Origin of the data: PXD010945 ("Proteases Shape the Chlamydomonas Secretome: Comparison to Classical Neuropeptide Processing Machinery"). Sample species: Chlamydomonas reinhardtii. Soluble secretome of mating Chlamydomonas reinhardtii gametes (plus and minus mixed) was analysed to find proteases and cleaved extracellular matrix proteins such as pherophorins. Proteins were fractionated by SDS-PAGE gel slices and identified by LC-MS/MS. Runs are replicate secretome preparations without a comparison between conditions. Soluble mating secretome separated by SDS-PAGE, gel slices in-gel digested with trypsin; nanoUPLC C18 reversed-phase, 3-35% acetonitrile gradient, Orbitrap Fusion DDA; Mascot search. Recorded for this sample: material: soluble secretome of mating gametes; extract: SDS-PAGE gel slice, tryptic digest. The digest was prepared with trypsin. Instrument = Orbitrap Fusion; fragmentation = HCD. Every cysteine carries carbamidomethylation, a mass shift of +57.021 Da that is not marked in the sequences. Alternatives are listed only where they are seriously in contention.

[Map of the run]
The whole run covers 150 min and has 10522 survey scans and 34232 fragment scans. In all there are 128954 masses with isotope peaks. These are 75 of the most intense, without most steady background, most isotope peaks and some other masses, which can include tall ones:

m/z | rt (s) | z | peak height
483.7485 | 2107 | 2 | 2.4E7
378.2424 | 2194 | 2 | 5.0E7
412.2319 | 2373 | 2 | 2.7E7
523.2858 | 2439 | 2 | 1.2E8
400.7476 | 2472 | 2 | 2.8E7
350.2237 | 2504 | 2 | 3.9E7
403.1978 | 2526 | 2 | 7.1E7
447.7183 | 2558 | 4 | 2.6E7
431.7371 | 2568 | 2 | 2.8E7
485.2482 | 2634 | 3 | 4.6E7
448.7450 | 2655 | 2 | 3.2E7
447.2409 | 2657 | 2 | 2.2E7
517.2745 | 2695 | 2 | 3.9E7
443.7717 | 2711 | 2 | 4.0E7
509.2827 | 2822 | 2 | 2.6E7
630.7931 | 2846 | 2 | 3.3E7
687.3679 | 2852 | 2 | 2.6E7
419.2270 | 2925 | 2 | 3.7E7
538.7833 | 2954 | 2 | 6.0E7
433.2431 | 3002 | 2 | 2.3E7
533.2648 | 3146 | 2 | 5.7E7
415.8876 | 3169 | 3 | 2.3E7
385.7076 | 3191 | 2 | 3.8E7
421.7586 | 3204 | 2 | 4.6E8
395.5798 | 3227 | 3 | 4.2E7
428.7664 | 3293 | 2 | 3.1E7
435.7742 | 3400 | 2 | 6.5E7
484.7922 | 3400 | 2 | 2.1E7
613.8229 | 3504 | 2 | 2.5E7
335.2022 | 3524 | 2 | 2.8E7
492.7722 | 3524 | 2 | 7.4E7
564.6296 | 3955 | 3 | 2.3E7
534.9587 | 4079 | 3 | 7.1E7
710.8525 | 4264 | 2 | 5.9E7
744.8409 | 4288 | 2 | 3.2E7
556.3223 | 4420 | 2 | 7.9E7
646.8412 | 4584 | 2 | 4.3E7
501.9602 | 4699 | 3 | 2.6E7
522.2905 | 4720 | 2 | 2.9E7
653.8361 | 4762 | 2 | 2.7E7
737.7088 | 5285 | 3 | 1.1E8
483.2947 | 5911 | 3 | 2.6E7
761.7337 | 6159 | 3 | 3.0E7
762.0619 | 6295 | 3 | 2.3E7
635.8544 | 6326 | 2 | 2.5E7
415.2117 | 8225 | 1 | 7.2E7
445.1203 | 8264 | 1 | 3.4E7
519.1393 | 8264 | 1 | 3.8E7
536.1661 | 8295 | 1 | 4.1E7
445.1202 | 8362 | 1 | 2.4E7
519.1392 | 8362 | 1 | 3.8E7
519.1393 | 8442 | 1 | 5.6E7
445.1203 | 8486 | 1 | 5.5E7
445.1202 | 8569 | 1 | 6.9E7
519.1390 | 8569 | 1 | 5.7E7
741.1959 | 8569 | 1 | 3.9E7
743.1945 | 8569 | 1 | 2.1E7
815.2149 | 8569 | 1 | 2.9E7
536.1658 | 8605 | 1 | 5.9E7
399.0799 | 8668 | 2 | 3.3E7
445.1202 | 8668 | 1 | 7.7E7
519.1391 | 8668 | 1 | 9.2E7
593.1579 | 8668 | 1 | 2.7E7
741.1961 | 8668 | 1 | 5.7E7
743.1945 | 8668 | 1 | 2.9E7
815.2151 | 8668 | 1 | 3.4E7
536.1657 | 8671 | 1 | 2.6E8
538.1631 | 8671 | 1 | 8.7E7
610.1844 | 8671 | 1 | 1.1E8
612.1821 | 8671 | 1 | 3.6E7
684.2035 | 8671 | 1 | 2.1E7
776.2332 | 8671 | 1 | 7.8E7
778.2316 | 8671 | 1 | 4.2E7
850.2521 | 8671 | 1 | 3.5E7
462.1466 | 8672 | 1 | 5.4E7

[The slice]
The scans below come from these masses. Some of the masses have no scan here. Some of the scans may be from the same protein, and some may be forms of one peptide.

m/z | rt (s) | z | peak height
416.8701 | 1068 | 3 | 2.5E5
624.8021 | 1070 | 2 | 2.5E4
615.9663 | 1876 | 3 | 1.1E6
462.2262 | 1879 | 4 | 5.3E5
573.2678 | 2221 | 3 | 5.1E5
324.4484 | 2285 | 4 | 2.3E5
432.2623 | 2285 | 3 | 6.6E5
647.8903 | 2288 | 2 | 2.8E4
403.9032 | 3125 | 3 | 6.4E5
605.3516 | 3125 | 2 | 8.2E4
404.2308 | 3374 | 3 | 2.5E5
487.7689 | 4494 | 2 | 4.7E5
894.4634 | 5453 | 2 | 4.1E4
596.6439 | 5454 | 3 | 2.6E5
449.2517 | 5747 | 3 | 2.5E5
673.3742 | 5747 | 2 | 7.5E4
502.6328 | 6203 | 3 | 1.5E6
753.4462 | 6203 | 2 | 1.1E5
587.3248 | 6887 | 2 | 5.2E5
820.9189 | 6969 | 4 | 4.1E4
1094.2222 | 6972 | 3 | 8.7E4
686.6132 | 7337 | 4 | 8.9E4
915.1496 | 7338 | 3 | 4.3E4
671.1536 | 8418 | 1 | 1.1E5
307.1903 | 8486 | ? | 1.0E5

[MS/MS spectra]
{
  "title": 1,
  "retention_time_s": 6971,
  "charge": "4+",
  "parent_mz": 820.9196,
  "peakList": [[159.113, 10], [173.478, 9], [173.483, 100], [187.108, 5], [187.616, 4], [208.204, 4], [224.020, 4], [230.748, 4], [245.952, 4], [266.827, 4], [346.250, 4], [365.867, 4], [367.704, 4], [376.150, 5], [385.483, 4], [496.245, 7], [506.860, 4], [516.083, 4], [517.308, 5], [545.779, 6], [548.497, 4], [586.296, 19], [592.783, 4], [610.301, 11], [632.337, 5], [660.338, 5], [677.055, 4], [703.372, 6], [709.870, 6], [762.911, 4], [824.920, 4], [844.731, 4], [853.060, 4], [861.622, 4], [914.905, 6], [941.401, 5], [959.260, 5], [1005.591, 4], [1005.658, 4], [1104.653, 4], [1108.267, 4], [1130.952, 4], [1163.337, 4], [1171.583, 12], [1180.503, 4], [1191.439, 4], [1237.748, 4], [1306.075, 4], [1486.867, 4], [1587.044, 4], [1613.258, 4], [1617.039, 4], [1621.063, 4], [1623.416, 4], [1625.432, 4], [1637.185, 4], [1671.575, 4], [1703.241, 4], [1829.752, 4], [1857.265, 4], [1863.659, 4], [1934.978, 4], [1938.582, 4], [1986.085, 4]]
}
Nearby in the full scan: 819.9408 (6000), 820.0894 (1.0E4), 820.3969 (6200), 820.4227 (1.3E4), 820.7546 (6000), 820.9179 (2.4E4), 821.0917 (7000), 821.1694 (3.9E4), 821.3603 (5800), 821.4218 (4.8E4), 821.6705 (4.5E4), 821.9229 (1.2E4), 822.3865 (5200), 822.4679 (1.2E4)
Fragment assignments: 517.308 (y(5)); 632.337 (y(6) +D); 703.372 (y(7) +A); 1171.583 (y(11)); 586.296 (y(11)^2); 187.108 (b(2) +SV); 159.113 (a(2))
Proposed sequence: SVPADLHTLENVEVVYETLPGWQADISAAR [60%]

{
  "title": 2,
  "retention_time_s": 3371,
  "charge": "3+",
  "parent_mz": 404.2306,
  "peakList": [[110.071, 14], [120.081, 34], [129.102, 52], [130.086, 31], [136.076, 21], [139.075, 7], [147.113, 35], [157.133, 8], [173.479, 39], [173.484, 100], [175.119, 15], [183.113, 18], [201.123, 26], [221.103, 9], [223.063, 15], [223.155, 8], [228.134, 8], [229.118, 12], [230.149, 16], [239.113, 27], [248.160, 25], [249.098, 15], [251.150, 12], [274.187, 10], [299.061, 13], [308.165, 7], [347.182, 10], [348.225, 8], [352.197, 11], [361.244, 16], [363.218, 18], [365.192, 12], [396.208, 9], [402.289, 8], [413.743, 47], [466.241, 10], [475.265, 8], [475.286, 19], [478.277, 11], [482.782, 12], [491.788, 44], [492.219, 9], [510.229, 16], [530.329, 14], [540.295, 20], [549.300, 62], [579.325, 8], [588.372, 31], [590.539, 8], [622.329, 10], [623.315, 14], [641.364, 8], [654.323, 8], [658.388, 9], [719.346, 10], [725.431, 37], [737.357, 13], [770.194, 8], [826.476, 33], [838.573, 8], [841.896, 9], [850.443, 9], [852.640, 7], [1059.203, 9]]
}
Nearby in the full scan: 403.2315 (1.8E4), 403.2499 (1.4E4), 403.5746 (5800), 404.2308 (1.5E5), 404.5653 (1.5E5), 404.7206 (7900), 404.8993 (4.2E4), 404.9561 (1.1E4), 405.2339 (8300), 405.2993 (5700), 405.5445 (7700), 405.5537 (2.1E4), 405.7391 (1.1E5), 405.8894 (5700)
Fragment assignments: 147.113 (y(1) +K); 248.160 (y(2) +T); 361.244 (y(3) +L); 475.286 (y(4) +N); 588.372 (y(5) +I); 725.431 (y(6) +H); 363.218 (y(6)^2); 826.476 (y(7) +T); 413.743 (y(7)^2); 491.788 (y(9)^2 +GV); 549.300 (y(10)^2 +N[Deamidated]); 229.118 (b(2) +IN[Deamidated]); 623.315 (b(6)); 850.443 (b(8) +IN); 129.102 (y(1)-H2O); 130.086 (y(1)-NH3); 230.149 (y(2)-H2O); 482.782 (y(9)-H2O^2); 540.295 (y(10)-H2O^2); 201.123 (a(2)); 221.103 (internal TH-H2O); 223.155 (internal HI-CO); 228.134 (internal IN); 239.113 (internal TH); 251.150 (internal HI); 352.197 (internal THI); 365.192 (internal HIN); 466.241 (internal THIN); 478.277 (internal HINL); 110.071 (immonium H)
Proposed sequence: IN[Deamidated]GVTHINLTK [99%]

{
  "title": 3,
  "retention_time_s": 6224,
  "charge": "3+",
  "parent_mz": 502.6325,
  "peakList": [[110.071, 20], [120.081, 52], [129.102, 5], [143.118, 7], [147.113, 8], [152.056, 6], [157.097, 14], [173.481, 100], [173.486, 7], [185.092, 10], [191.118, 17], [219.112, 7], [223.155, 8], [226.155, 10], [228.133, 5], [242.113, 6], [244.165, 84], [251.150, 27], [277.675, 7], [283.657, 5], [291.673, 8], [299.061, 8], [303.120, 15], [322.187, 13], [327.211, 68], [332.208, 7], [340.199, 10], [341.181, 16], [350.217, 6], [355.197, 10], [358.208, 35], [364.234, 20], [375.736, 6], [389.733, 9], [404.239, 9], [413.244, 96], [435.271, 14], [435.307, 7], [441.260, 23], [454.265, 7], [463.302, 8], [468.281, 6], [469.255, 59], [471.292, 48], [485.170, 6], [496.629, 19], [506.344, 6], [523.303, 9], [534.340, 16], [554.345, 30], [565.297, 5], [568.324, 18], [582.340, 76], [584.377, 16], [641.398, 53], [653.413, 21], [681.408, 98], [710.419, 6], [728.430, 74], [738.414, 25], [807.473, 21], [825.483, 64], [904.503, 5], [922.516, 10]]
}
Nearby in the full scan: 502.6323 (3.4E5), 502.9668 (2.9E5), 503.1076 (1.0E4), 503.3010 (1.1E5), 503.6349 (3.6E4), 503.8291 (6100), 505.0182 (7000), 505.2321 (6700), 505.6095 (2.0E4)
Fragment assignments: 147.113 (y(1) +K); 244.165 (y(2) +P); 358.208 (y(3) +N); 471.292 (y(4) +L); 584.377 (y(5) +I); 641.398 (y(6) +G); 728.430 (y(7) +S); 825.483 (y(8) +P); 413.244 (y(8)^2); 219.112 (b(2) +FA); 469.255 (b(4) +LH); 582.340 (b(5) +L); 291.673 (b(5)^2); 681.408 (b(6) +V); 389.733 (b(7)^2 +P); 922.516 (b(9) +SG); 129.102 (y(1)-H2O); 226.155 (y(2)-H2O); 340.199 (y(3)-H2O); 341.181 (y(3)-NH3); 454.265 (y(4)-NH3); 710.419 (y(7)-H2O); 807.473 (y(8)-H2O); 404.239 (y(8)-H2O^2); 904.503 (b(9)-H2O); 191.118 (a(2)); 441.260 (a(4)); 554.345 (a(5)); 653.413 (a(6)); 496.629 (p-H2O^3); 157.097 (internal PS-CO); 185.092 (internal PS); 223.155 (internal LH-CO); 228.133 (internal LN); 242.113 (internal PSG); 251.150 (internal LH); 322.187 (internal ALH); 350.217 (internal HLV); 355.197 (internal PSGI); 364.234 (internal LHL); 435.271 (internal ALHL); 463.302 (internal LHLV); 468.281 (internal PSGIL); 110.071 (immonium H); 120.081 (immonium F)
Proposed sequence: FALHLVPSGILNPK [99%]

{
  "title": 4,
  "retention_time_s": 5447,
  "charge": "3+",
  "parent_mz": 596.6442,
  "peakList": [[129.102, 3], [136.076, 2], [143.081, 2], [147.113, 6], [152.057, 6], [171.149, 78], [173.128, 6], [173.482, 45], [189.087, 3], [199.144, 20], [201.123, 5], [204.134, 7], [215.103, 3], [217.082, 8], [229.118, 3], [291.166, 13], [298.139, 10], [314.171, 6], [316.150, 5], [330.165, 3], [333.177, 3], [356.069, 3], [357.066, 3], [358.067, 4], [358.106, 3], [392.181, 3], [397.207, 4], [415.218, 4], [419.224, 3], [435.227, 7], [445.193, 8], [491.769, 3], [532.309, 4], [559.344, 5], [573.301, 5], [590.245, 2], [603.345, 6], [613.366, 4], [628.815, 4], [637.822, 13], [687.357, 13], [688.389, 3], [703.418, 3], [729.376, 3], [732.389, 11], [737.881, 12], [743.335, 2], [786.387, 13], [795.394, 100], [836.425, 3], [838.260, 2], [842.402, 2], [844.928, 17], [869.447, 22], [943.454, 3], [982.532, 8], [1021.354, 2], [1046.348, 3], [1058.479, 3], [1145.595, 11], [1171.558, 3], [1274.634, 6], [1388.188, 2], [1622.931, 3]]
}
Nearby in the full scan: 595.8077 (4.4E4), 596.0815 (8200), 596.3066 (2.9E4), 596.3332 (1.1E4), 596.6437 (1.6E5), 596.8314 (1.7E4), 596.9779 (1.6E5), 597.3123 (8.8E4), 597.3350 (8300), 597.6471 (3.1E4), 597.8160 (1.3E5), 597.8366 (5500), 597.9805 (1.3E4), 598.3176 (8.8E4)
Fragment assignments: 147.113 (y(1) +K); 204.134 (y(2) +G); 291.166 (y(3) +S); 419.224 (y(4) +Q); 532.309 (y(5) +L); 603.345 (y(6) +A); 732.389 (y(7) +E); 869.447 (y(8) +H); 435.227 (y(8)^2); 982.532 (y(9) +L); 491.769 (y(9)^2); 1145.595 (y(10) +Y); 573.301 (y(10)^2); 1274.634 (y(11) +E); 637.822 (y(11)^2); 687.357 (y(12)^2 +V); 737.881 (y(13)^2 +T); 795.394 (y(14)^2 +D); 844.928 (y(15)^2 +V); 199.144 (b(2) +VV); 314.171 (b(3) +D); 415.218 (b(4) +T); 628.815 (b(11)^2); 129.102 (y(1)-H2O); 786.387 (y(14)-H2O^2); 397.207 (b(4)-H2O); 171.149 (a(2)); 173.128 (internal TV-CO); 189.087 (internal DT-CO); 201.123 (internal TV); 215.103 (internal VD); 217.082 (internal DT); 229.118 (internal VE); 298.139 (internal VDT-H2O); 316.150 (internal VDT); 330.165 (internal TVE); 392.181 (internal VEY); 445.193 (internal DTVE); 136.076 (immonium Y)
Proposed sequence: VVDTVEYLHEALQSGK [99%]

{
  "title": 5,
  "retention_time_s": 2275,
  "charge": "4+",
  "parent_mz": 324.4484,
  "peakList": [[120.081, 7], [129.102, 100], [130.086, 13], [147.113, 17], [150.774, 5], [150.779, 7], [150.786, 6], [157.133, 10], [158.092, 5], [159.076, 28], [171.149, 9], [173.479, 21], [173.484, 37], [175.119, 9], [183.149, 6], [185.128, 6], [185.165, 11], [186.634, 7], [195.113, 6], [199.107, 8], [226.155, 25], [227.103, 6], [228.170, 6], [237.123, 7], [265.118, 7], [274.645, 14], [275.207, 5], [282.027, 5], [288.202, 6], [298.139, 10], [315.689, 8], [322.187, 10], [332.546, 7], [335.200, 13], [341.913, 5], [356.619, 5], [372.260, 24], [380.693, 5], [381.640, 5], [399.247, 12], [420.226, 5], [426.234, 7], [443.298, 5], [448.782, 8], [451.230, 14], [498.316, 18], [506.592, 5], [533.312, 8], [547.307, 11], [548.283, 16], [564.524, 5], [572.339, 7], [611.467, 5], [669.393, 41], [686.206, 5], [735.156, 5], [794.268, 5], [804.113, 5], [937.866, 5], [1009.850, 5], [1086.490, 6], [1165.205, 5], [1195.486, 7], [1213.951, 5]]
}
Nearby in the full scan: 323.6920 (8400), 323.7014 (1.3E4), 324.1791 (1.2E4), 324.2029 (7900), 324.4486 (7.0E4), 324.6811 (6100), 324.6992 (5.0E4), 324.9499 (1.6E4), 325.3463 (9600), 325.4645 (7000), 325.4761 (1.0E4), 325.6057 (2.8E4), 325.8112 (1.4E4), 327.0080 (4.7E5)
Fragment assignments: 147.113 (y(1) +K); 275.207 (y(2) +K); 372.260 (y(3) +P); 186.634 (y(3)^2); 443.298 (y(4) +A); 572.339 (y(5) +E); 669.393 (y(6) +P); 335.200 (y(6)^2); 399.247 (y(7)^2 +K); 448.782 (y(8)^2 +V); 498.316 (y(9)^2 +V); 332.546 (y(9)^3); 129.102 (y(1)-H2O); 130.086 (y(1)-NH3); 159.076 (a(2)); 298.139 (internal PEA); 426.234 (internal KPEA)
Proposed sequence: DALVVKPEAPKK [99%]

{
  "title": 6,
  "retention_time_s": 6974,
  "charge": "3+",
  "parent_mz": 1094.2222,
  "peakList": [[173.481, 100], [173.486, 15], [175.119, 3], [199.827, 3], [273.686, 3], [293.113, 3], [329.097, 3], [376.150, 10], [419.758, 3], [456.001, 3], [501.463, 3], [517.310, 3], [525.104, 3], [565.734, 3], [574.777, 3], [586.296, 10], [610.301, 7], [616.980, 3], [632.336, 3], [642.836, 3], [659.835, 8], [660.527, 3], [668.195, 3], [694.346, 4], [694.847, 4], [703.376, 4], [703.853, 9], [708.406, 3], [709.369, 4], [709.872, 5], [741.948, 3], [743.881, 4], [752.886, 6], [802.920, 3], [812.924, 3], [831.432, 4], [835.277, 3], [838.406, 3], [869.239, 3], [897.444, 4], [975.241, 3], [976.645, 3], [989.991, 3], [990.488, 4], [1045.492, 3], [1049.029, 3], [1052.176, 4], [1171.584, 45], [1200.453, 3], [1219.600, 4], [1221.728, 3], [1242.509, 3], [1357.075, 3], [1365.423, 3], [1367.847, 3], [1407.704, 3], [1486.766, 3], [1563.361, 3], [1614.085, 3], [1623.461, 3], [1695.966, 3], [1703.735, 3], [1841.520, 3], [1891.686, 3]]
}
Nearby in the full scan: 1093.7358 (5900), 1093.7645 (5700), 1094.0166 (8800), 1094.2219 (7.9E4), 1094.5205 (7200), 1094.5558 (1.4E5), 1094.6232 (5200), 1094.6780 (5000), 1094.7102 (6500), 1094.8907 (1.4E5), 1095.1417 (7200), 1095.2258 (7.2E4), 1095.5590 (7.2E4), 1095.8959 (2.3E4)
Fragment assignments: 175.119 (y(1) +R); 517.310 (y(5)); 632.336 (y(6) +D); 703.376 (y(7) +A); 831.432 (y(8) +Q); 1171.584 (y(11) +PGW); 586.296 (y(11)^2); 642.836 (y(12)^2 +L); 752.886 (b(14)^2); 694.346 (b(13)-H2O^2); 1486.766 (b(14)-H2O); 743.881 (b(14)-H2O^2); 989.991 (b(18)-H2O^2); 990.488 (b(18)-NH3^2); 694.847 (b(13)-H2O^2 13C)
Proposed sequence: SVPADLHTLENVEVVYETLPGWQADISAAR [90%]

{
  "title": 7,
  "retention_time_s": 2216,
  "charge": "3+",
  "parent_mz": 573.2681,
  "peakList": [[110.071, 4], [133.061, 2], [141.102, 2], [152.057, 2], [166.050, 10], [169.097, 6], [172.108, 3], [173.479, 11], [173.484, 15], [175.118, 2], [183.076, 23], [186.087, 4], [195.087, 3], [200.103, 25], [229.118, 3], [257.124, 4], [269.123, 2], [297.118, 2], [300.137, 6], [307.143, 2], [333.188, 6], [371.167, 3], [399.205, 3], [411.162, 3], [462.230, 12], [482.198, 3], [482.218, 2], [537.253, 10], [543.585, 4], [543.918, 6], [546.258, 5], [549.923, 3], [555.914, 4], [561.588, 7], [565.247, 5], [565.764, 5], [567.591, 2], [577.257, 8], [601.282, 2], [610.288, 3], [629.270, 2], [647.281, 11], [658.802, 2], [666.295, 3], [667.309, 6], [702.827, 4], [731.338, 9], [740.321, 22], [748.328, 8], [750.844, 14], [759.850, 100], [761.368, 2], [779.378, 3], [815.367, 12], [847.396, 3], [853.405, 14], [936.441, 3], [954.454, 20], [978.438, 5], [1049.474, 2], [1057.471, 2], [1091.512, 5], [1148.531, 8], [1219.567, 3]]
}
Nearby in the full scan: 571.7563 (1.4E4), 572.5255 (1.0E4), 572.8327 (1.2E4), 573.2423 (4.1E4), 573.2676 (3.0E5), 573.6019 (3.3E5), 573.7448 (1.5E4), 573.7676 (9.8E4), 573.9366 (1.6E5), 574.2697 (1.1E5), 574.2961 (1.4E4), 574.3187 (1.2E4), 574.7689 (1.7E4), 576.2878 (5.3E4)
Fragment assignments: 175.118 (y(1) +R); 333.188 (y(3) +TG); 462.230 (y(4) +E); 577.257 (y(5) +D); 740.321 (y(6) +Y); 853.405 (y(7) +I); 954.454 (y(8) +T); 1091.512 (y(9) +H); 546.258 (y(9)^2); 1148.531 (y(10) +G); 1219.567 (y(11) +A); 610.288 (y(11)^2); 667.309 (y(12)^2 +N); 702.827 (y(13)^2 +A); 731.338 (y(14)^2 +G); 759.850 (y(15)^2 +G); 200.103 (b(2) +AQ); 257.124 (b(3) +G); 936.441 (y(8)-H2O); 537.253 (y(9)-H2O^2); 565.764 (y(10)-H2O^2); 601.282 (y(11)-H2O^2); 658.802 (y(12)-NH3^2); 750.844 (y(15)-H2O^2); 815.367 (y(16)-NH3^2); 183.076 (b(2)-NH3); 297.118 (b(4)-NH3); 482.198 (b(6)-NH3); 172.108 (a(2)); 567.591 (p-NH3^3); 186.087 (internal QG); 195.087 (internal GH); 110.071 (immonium H)
Proposed sequence: AQGGANAGHTIYDETGR [99%]

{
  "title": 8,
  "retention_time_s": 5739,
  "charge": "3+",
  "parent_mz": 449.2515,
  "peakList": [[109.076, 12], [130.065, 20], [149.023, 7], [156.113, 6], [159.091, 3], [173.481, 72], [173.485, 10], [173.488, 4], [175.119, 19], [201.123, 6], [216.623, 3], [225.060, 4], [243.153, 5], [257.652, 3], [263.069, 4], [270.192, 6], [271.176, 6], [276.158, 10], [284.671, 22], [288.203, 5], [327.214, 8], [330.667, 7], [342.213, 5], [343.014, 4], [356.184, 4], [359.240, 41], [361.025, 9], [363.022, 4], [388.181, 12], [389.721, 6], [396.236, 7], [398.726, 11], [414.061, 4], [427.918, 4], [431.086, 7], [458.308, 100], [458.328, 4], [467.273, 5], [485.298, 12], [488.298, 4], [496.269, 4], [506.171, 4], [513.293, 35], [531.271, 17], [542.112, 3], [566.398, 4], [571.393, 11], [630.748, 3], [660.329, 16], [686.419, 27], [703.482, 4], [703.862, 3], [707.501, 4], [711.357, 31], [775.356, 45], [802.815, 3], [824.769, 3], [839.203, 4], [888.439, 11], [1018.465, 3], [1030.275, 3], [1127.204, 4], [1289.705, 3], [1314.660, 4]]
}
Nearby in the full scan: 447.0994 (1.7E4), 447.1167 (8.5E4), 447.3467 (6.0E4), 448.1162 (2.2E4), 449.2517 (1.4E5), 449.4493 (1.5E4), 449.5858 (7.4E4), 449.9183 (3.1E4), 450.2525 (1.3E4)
Fragment assignments: 175.119 (y(1) +R); 288.203 (y(2) +L); 359.240 (y(3) +A); 458.308 (y(4) +V); 571.393 (y(5) +I); 686.419 (y(6) +D); 270.192 (b(2) +RI); 327.214 (b(3) +G); 513.293 (b(4) +W); 660.329 (b(5) +M[Oxidation]); 330.667 (b(5)^2); 775.356 (b(6) +D); 388.181 (b(6)^2); 888.439 (b(7) +I); 271.176 (y(2)-NH3); 342.213 (y(3)-NH3); 496.269 (b(4)-NH3); 711.357 (b(6)-CH4SO); 485.298 (a(4)); 427.918 (p-CH4SO^3); 263.069 (internal M[Oxidation]D); 506.171 (internal GWM[Oxidation]D); 159.091 (immonium W)
Proposed sequence: RIGWM[Oxidation]DIVALR [99%]

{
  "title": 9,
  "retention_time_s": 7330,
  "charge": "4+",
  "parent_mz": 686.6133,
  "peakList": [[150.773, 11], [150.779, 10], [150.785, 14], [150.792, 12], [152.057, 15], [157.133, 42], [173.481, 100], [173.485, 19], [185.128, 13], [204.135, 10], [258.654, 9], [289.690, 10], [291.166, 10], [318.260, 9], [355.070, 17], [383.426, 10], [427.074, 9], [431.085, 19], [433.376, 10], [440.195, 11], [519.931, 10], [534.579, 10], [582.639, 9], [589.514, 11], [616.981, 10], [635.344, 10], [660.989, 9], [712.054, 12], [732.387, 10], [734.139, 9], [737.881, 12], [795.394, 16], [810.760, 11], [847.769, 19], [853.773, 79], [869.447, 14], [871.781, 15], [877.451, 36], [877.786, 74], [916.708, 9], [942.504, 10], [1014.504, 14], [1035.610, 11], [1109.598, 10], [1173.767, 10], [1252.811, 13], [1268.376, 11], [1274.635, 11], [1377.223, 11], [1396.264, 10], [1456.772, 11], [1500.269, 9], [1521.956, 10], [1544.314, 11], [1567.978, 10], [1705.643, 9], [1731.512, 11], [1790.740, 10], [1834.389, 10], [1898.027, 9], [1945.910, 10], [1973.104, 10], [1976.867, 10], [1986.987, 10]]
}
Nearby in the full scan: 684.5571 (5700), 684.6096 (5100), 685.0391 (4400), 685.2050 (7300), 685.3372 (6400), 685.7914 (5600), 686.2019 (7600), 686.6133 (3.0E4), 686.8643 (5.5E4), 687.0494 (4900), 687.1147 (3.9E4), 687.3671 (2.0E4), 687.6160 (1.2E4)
Compared with scan 4, the neutral mass is about 955.51 Da heavier. The peaks in common include that scan's y(2), y(3), y(7), y(8), y(11), y(13)^2 and y(14)^2.
Fragment assignments: 204.135 (y(2) +GK); 291.166 (y(3) +S); 732.387 (y(7)); 869.447 (y(8) +H); 1274.635 (y(11) +EYL); 737.881 (y(13)^2 +TV); 795.394 (y(14)^2 +D); 810.760 (y(21)^3); 853.773 (y(22)^3 +E); 877.451 (y(23)^3 +A); 185.128 (b(2) +LA); 635.344 (b(11)^2); 157.133 (a(2)); 877.786 (y(23)^3 13C)
Proposed sequence: LAEEIRPFVVDTVEYLHEALQSGK [90%]

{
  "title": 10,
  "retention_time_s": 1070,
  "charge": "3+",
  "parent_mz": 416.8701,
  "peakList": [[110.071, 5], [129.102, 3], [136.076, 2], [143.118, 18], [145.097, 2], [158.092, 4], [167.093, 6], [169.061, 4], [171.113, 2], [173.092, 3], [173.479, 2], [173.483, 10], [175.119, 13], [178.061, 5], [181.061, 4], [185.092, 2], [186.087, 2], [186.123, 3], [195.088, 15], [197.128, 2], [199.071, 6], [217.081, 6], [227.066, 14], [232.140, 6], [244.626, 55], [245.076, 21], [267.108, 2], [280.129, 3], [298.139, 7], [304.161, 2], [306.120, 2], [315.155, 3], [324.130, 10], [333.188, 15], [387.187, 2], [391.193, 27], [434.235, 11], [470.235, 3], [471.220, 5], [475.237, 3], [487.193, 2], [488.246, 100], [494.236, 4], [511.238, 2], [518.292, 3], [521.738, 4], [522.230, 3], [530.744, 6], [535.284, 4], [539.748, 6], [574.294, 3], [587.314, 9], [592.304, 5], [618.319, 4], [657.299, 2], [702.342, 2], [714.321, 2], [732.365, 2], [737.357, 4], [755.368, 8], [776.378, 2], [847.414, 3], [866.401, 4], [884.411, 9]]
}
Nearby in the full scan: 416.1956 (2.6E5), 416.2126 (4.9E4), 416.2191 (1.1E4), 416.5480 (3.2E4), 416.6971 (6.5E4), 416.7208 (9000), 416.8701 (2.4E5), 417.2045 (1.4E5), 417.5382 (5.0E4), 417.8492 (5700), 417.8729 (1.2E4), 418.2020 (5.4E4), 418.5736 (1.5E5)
Fragment assignments: 175.119 (y(1) +R); 232.140 (y(2) +G); 333.188 (y(3) +T); 434.235 (y(4) +T); 535.284 (y(5) +T); 592.304 (y(6) +G); 755.368 (y(7) +Y); 884.411 (y(8) +E); 511.238 (y(9)^2 +H); 539.748 (y(10)^2 +G); 171.113 (b(2) +AV); 494.236 (b(5) +GHE); 657.299 (b(6) +Y); 714.321 (b(7) +G); 158.092 (y(1)-NH3); 574.294 (y(6)-H2O); 737.357 (y(7)-H2O); 866.401 (y(8)-H2O); 530.744 (y(10)-H2O^2); 143.118 (a(2)); 306.120 (internal GHE-H2O); 324.130 (internal GHE); 487.193 (internal GHEY); 110.071 (immonium H); 136.076 (immonium Y)
Proposed sequence: AVGHEYGTTTGR [99%]

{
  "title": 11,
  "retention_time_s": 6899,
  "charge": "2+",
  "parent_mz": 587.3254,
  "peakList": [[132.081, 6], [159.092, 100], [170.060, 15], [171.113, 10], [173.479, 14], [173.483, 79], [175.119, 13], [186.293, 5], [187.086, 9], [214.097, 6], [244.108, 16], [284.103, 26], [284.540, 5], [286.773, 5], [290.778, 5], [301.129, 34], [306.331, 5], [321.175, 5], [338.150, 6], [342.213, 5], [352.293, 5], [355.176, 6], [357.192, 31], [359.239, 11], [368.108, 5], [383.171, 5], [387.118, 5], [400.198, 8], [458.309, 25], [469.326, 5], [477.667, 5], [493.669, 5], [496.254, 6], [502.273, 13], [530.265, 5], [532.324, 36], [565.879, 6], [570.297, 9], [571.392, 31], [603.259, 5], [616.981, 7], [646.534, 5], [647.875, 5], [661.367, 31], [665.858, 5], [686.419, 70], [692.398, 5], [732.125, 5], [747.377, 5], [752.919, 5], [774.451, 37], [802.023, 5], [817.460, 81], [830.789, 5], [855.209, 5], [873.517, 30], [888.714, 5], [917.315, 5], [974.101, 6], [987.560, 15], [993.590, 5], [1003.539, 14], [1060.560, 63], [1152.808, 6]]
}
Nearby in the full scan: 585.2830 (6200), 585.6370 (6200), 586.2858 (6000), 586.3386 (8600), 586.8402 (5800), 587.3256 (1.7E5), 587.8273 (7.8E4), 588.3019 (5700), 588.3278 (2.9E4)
Relative to scan 8, this peptide measures about 172.10 Da lighter. Recurring here: scan 8's y(1), y(3), y(4), y(5) and y(6). Shifted by that mass: scan 8's b(6) to 603.259 (b(5) here).
Fragment assignments: 175.119 (y(1) +R); 359.239 (y(3) +AL); 458.309 (y(4) +V); 571.392 (y(5) +I); 686.419 (y(6) +D); 817.460 (y(7) +M); 1003.539 (y(8) +W); 502.273 (y(8)^2); 1060.560 (y(9) +G); 171.113 (b(2) +IG); 357.192 (b(3) +W); 603.259 (b(5) +MD); 342.213 (y(3)-NH3); 244.108 (internal GW); 159.092 (immonium W)
Proposed sequence: IGWMDIVALR [99%]
Likely interfering peptide: WNVLEPLFR (2+), giving 301.129 (b(2)); 400.198 (b(3)); 532.324 (y(4)); 661.367 (y(5)); 774.451 (y(6)); 873.517 (y(7)); 987.560 (y(8))

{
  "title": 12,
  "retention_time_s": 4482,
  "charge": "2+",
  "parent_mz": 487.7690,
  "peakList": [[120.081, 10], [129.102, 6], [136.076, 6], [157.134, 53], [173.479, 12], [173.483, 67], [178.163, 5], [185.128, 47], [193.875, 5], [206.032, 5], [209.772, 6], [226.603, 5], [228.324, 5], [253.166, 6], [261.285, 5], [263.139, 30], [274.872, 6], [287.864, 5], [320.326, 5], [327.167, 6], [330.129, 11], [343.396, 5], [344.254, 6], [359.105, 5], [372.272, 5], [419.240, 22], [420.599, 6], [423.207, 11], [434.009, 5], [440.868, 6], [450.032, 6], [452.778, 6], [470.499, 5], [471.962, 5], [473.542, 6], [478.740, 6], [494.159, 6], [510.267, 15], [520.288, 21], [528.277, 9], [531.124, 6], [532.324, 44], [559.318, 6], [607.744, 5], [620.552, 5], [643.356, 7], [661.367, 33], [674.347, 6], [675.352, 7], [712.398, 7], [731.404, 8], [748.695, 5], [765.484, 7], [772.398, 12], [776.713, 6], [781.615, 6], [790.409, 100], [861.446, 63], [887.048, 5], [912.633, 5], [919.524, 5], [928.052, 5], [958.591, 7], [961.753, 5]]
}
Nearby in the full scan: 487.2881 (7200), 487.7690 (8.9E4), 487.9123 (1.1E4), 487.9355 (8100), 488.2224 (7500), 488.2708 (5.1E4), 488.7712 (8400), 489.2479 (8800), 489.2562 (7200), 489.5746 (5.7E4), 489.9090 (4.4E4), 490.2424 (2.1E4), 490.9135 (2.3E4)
Fragment assignments: 263.139 (y(2) +PF); 419.240 (y(3) +R); 532.324 (y(4) +I); 661.367 (y(5) +E); 790.409 (y(6) +E); 861.446 (y(7) +A); 185.128 (b(2) +LA); 712.398 (b(6)); 643.356 (y(5)-H2O); 772.398 (y(6)-H2O); 157.134 (a(2)); 330.129 (internal AEE); 528.277 (internal EEIR); 120.081 (immonium F)
Proposed sequence: LAEEIRPF [99%]

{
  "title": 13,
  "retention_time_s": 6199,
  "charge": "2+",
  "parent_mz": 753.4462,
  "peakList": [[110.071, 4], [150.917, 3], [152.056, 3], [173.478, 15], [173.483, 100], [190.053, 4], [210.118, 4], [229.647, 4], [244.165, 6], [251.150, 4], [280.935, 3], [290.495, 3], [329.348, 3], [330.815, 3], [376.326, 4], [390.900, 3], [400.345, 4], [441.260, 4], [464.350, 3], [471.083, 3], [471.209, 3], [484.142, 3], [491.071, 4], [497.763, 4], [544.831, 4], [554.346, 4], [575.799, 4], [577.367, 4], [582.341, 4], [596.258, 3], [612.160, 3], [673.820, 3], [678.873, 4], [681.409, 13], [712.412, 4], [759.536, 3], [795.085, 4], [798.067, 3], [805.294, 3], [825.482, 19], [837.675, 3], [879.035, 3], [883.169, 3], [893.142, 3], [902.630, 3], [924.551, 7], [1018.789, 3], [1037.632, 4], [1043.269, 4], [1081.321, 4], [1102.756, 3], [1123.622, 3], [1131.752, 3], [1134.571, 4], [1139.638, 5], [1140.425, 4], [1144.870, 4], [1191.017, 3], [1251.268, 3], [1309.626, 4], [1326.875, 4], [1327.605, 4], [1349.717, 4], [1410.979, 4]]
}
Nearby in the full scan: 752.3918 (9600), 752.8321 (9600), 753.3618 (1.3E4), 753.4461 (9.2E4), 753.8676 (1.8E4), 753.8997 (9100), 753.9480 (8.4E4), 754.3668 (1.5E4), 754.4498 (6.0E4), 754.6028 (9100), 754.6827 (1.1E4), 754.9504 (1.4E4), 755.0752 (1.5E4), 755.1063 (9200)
Same neutral mass as scan 3, in a different charge state and at about the same time. Recurring here: that scan's b(5), b(6), y(2) and y(8).
Fragment assignments: 244.165 (y(2) +PK); 825.482 (y(8)); 924.551 (y(9) +V); 1037.632 (y(10) +L); 582.341 (b(5)); 681.409 (b(6) +V); 554.346 (a(5)); 110.071 (immonium H)
Proposed sequence: FALHLVPSGILNPK [90%]

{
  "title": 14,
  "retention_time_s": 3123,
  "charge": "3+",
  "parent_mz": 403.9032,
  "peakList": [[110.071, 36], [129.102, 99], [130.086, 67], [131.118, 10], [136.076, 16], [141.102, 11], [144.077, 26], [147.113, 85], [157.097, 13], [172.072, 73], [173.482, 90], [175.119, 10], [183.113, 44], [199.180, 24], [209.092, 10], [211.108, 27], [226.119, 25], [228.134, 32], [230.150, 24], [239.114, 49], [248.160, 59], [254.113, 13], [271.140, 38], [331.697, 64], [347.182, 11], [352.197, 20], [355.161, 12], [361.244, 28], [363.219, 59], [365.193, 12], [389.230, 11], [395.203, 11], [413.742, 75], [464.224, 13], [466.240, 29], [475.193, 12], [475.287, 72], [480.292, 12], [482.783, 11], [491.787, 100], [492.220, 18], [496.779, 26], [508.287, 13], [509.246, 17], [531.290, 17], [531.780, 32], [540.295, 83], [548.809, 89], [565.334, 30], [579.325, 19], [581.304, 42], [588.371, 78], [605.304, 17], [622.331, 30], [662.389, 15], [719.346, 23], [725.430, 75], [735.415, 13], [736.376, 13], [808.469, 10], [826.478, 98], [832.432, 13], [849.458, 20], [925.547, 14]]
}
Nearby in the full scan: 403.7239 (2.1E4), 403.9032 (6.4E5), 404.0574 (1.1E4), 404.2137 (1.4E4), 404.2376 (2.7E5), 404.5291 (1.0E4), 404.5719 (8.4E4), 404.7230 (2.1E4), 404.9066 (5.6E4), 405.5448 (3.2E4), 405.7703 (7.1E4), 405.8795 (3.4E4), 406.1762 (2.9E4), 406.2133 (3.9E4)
Relative to scan 2, the neutral mass is about 0.98 Da lighter. Shared peaks include scan 2's y(3), y(4), y(5), y(6), y(6)^2, y(7), y(7)^2 and y(9)^2. Shifted by that mass, divided by the ion's charge: that scan's b(2) to 228.134, b(6) to 622.331, b(8) to 849.458, y(10)^2 to 548.809.
Fragment assignments: 147.113 (y(1) +K); 248.160 (y(2) +T); 361.244 (y(3) +L); 475.287 (y(4) +N); 588.371 (y(5) +I); 725.430 (y(6) +H); 363.219 (y(6)^2); 826.478 (y(7) +T); 413.742 (y(7)^2); 925.547 (y(8) +V); 491.787 (y(9)^2 +G); 548.809 (y(10)^2 +N); 228.134 (b(2) +IN); 622.331 (b(6)); 735.415 (b(7) +I); 849.458 (b(8) +N); 129.102 (y(1)-H2O); 130.086 (y(1)-NH3); 230.150 (y(2)-H2O); 808.469 (y(7)-H2O); 482.783 (y(9)-H2O^2); 540.295 (y(10)-NH3^2); 211.108 (b(2)-NH3); 605.304 (b(6)-NH3); 832.432 (b(8)-NH3); 144.077 (internal NG-CO); 157.097 (internal GV); 172.072 (internal NG); 239.114 (internal TH); 271.140 (internal NGV); 352.197 (internal THI); 365.193 (internal HIN); 395.203 (internal GVTH); 466.240 (internal THIN); 110.071 (immonium H)
Proposed sequence: INGVTHINLTK [99%]

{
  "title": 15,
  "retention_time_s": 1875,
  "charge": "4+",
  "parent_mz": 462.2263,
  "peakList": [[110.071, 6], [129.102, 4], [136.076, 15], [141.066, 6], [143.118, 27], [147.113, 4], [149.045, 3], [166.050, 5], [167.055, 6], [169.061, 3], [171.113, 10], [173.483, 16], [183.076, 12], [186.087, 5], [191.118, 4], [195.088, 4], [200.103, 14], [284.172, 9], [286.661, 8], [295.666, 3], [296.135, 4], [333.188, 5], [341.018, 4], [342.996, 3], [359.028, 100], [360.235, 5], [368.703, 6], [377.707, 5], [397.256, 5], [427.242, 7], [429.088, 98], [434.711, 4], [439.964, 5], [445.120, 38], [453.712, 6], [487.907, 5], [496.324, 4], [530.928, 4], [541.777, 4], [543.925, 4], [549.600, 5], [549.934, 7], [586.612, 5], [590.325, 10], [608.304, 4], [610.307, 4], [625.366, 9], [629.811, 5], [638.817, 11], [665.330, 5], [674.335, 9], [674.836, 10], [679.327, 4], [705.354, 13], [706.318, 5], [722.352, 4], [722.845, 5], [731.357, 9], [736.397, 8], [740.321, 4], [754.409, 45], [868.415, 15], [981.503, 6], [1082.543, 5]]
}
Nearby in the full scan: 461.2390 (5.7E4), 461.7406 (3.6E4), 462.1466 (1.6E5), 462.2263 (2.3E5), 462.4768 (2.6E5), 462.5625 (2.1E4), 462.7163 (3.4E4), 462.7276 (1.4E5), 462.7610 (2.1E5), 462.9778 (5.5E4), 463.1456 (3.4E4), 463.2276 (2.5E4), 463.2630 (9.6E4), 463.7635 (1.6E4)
Against scan 7, this peptide measures about 128.09 Da heavier. Recurring here: scan 7's b(2). Shifted by that mass: that scan's y(4) to 590.325 (y(5) here), y(5) to 705.354 (y(6) here), y(6) to 868.415 (y(7) here), y(7) to 981.503 (y(8) here), y(8) to 1082.543 (y(9) here).
Fragment assignments: 147.113 (y(1) +K); 360.235 (y(3) +GR); 590.325 (y(5) +ET); 295.666 (y(5)^2); 705.354 (y(6) +D); 868.415 (y(7) +Y); 434.711 (y(7)^2); 981.503 (y(8) +I); 1082.543 (y(9) +T); 541.777 (y(9)^2); 610.307 (y(10)^2 +H); 638.817 (y(11)^2 +G); 674.335 (y(12)^2 +A); 731.357 (y(13)^2 +N); 487.907 (y(13)^3); 549.600 (y(16)^3 +GGA); 200.103 (b(2) +AQ); 129.102 (y(1)-H2O); 286.661 (y(5)-H2O^2); 629.811 (y(11)-H2O^2); 665.330 (y(12)-H2O^2); 722.352 (y(13)-H2O^2); 722.845 (y(13)-NH3^2); 183.076 (b(2)-NH3); 296.135 (b(4)-H2O); 186.087 (internal GGA); 110.071 (immonium H); 136.076 (immonium Y); 549.934 (y(16)^3 13C); 674.836 (y(12)^2 13C)
Proposed sequence: AQGGANAGHTIYDETGRK [99%]
Likely interfering peptide: AVEEVLHK (2+), giving 171.113 (b(2)); 284.172 (y(2)); 397.256 (y(3)); 496.324 (y(4)); 625.366 (y(5)); 754.409 (y(6))

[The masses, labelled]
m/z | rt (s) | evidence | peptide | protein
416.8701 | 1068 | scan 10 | AVGHEYGTTTGR | PURA
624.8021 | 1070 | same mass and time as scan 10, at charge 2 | AVGHEYGTTTGR | PURA
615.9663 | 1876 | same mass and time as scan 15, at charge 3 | AQGGANAGHTIYDETGRK | PURA
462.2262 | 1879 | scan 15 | AQGGANAGHTIYDETGRK | PURA
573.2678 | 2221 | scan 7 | AQGGANAGHTIYDETGR | PURA
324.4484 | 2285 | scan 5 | DALVVKPEAPKK | PURA
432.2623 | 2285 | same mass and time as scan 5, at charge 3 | DALVVKPEAPKK | PURA
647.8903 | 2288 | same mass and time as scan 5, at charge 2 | DALVVKPEAPKK | PURA
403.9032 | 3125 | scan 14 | INGVTHINLTK | PURA
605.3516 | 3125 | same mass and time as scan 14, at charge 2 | INGVTHINLTK | PURA
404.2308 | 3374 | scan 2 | IN[Deamidated]GVTHINLTK | PURA
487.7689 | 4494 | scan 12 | LAEEIRPF | PURA
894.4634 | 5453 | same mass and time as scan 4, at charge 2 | VVDTVEYLHEALQSGK | PURA
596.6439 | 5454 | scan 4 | VVDTVEYLHEALQSGK | PURA
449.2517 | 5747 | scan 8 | RIGWM[Oxidation]DIVALR | PURA
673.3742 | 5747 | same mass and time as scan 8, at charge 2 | RIGWM[Oxidation]DIVALR | PURA
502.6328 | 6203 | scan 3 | FALHLVPSGILNPK | PURA
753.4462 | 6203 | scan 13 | FALHLVPSGILNPK | PURA
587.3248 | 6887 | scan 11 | IGWMDIVALR | PURA
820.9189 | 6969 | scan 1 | SVPADLHTLENVEVVYETLPGWQADISAAR (uncertain) | PURA, if the peptide is right
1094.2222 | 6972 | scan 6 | SVPADLHTLENVEVVYETLPGWQADISAAR | PURA
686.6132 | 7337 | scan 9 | LAEEIRPFVVDTVEYLHEALQSGK | PURA
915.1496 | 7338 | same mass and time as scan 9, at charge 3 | LAEEIRPFVVDTVEYLHEALQSGK | PURA
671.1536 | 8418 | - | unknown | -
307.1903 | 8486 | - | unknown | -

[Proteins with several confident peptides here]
- Scans 2, 3, 4, 5, 6, 7, 8, 9, 10, 11, 12, 13, 14 and 15: 12 peptides of Adenylosuccinate synthetase, chloroplastic (PURA, A8IW34). These scans cover residues 65-96, 225-248, 324-335, 338-348, 353-363, 389-418 and 452-463 of its 463 residues. Scan 1 may belong here too.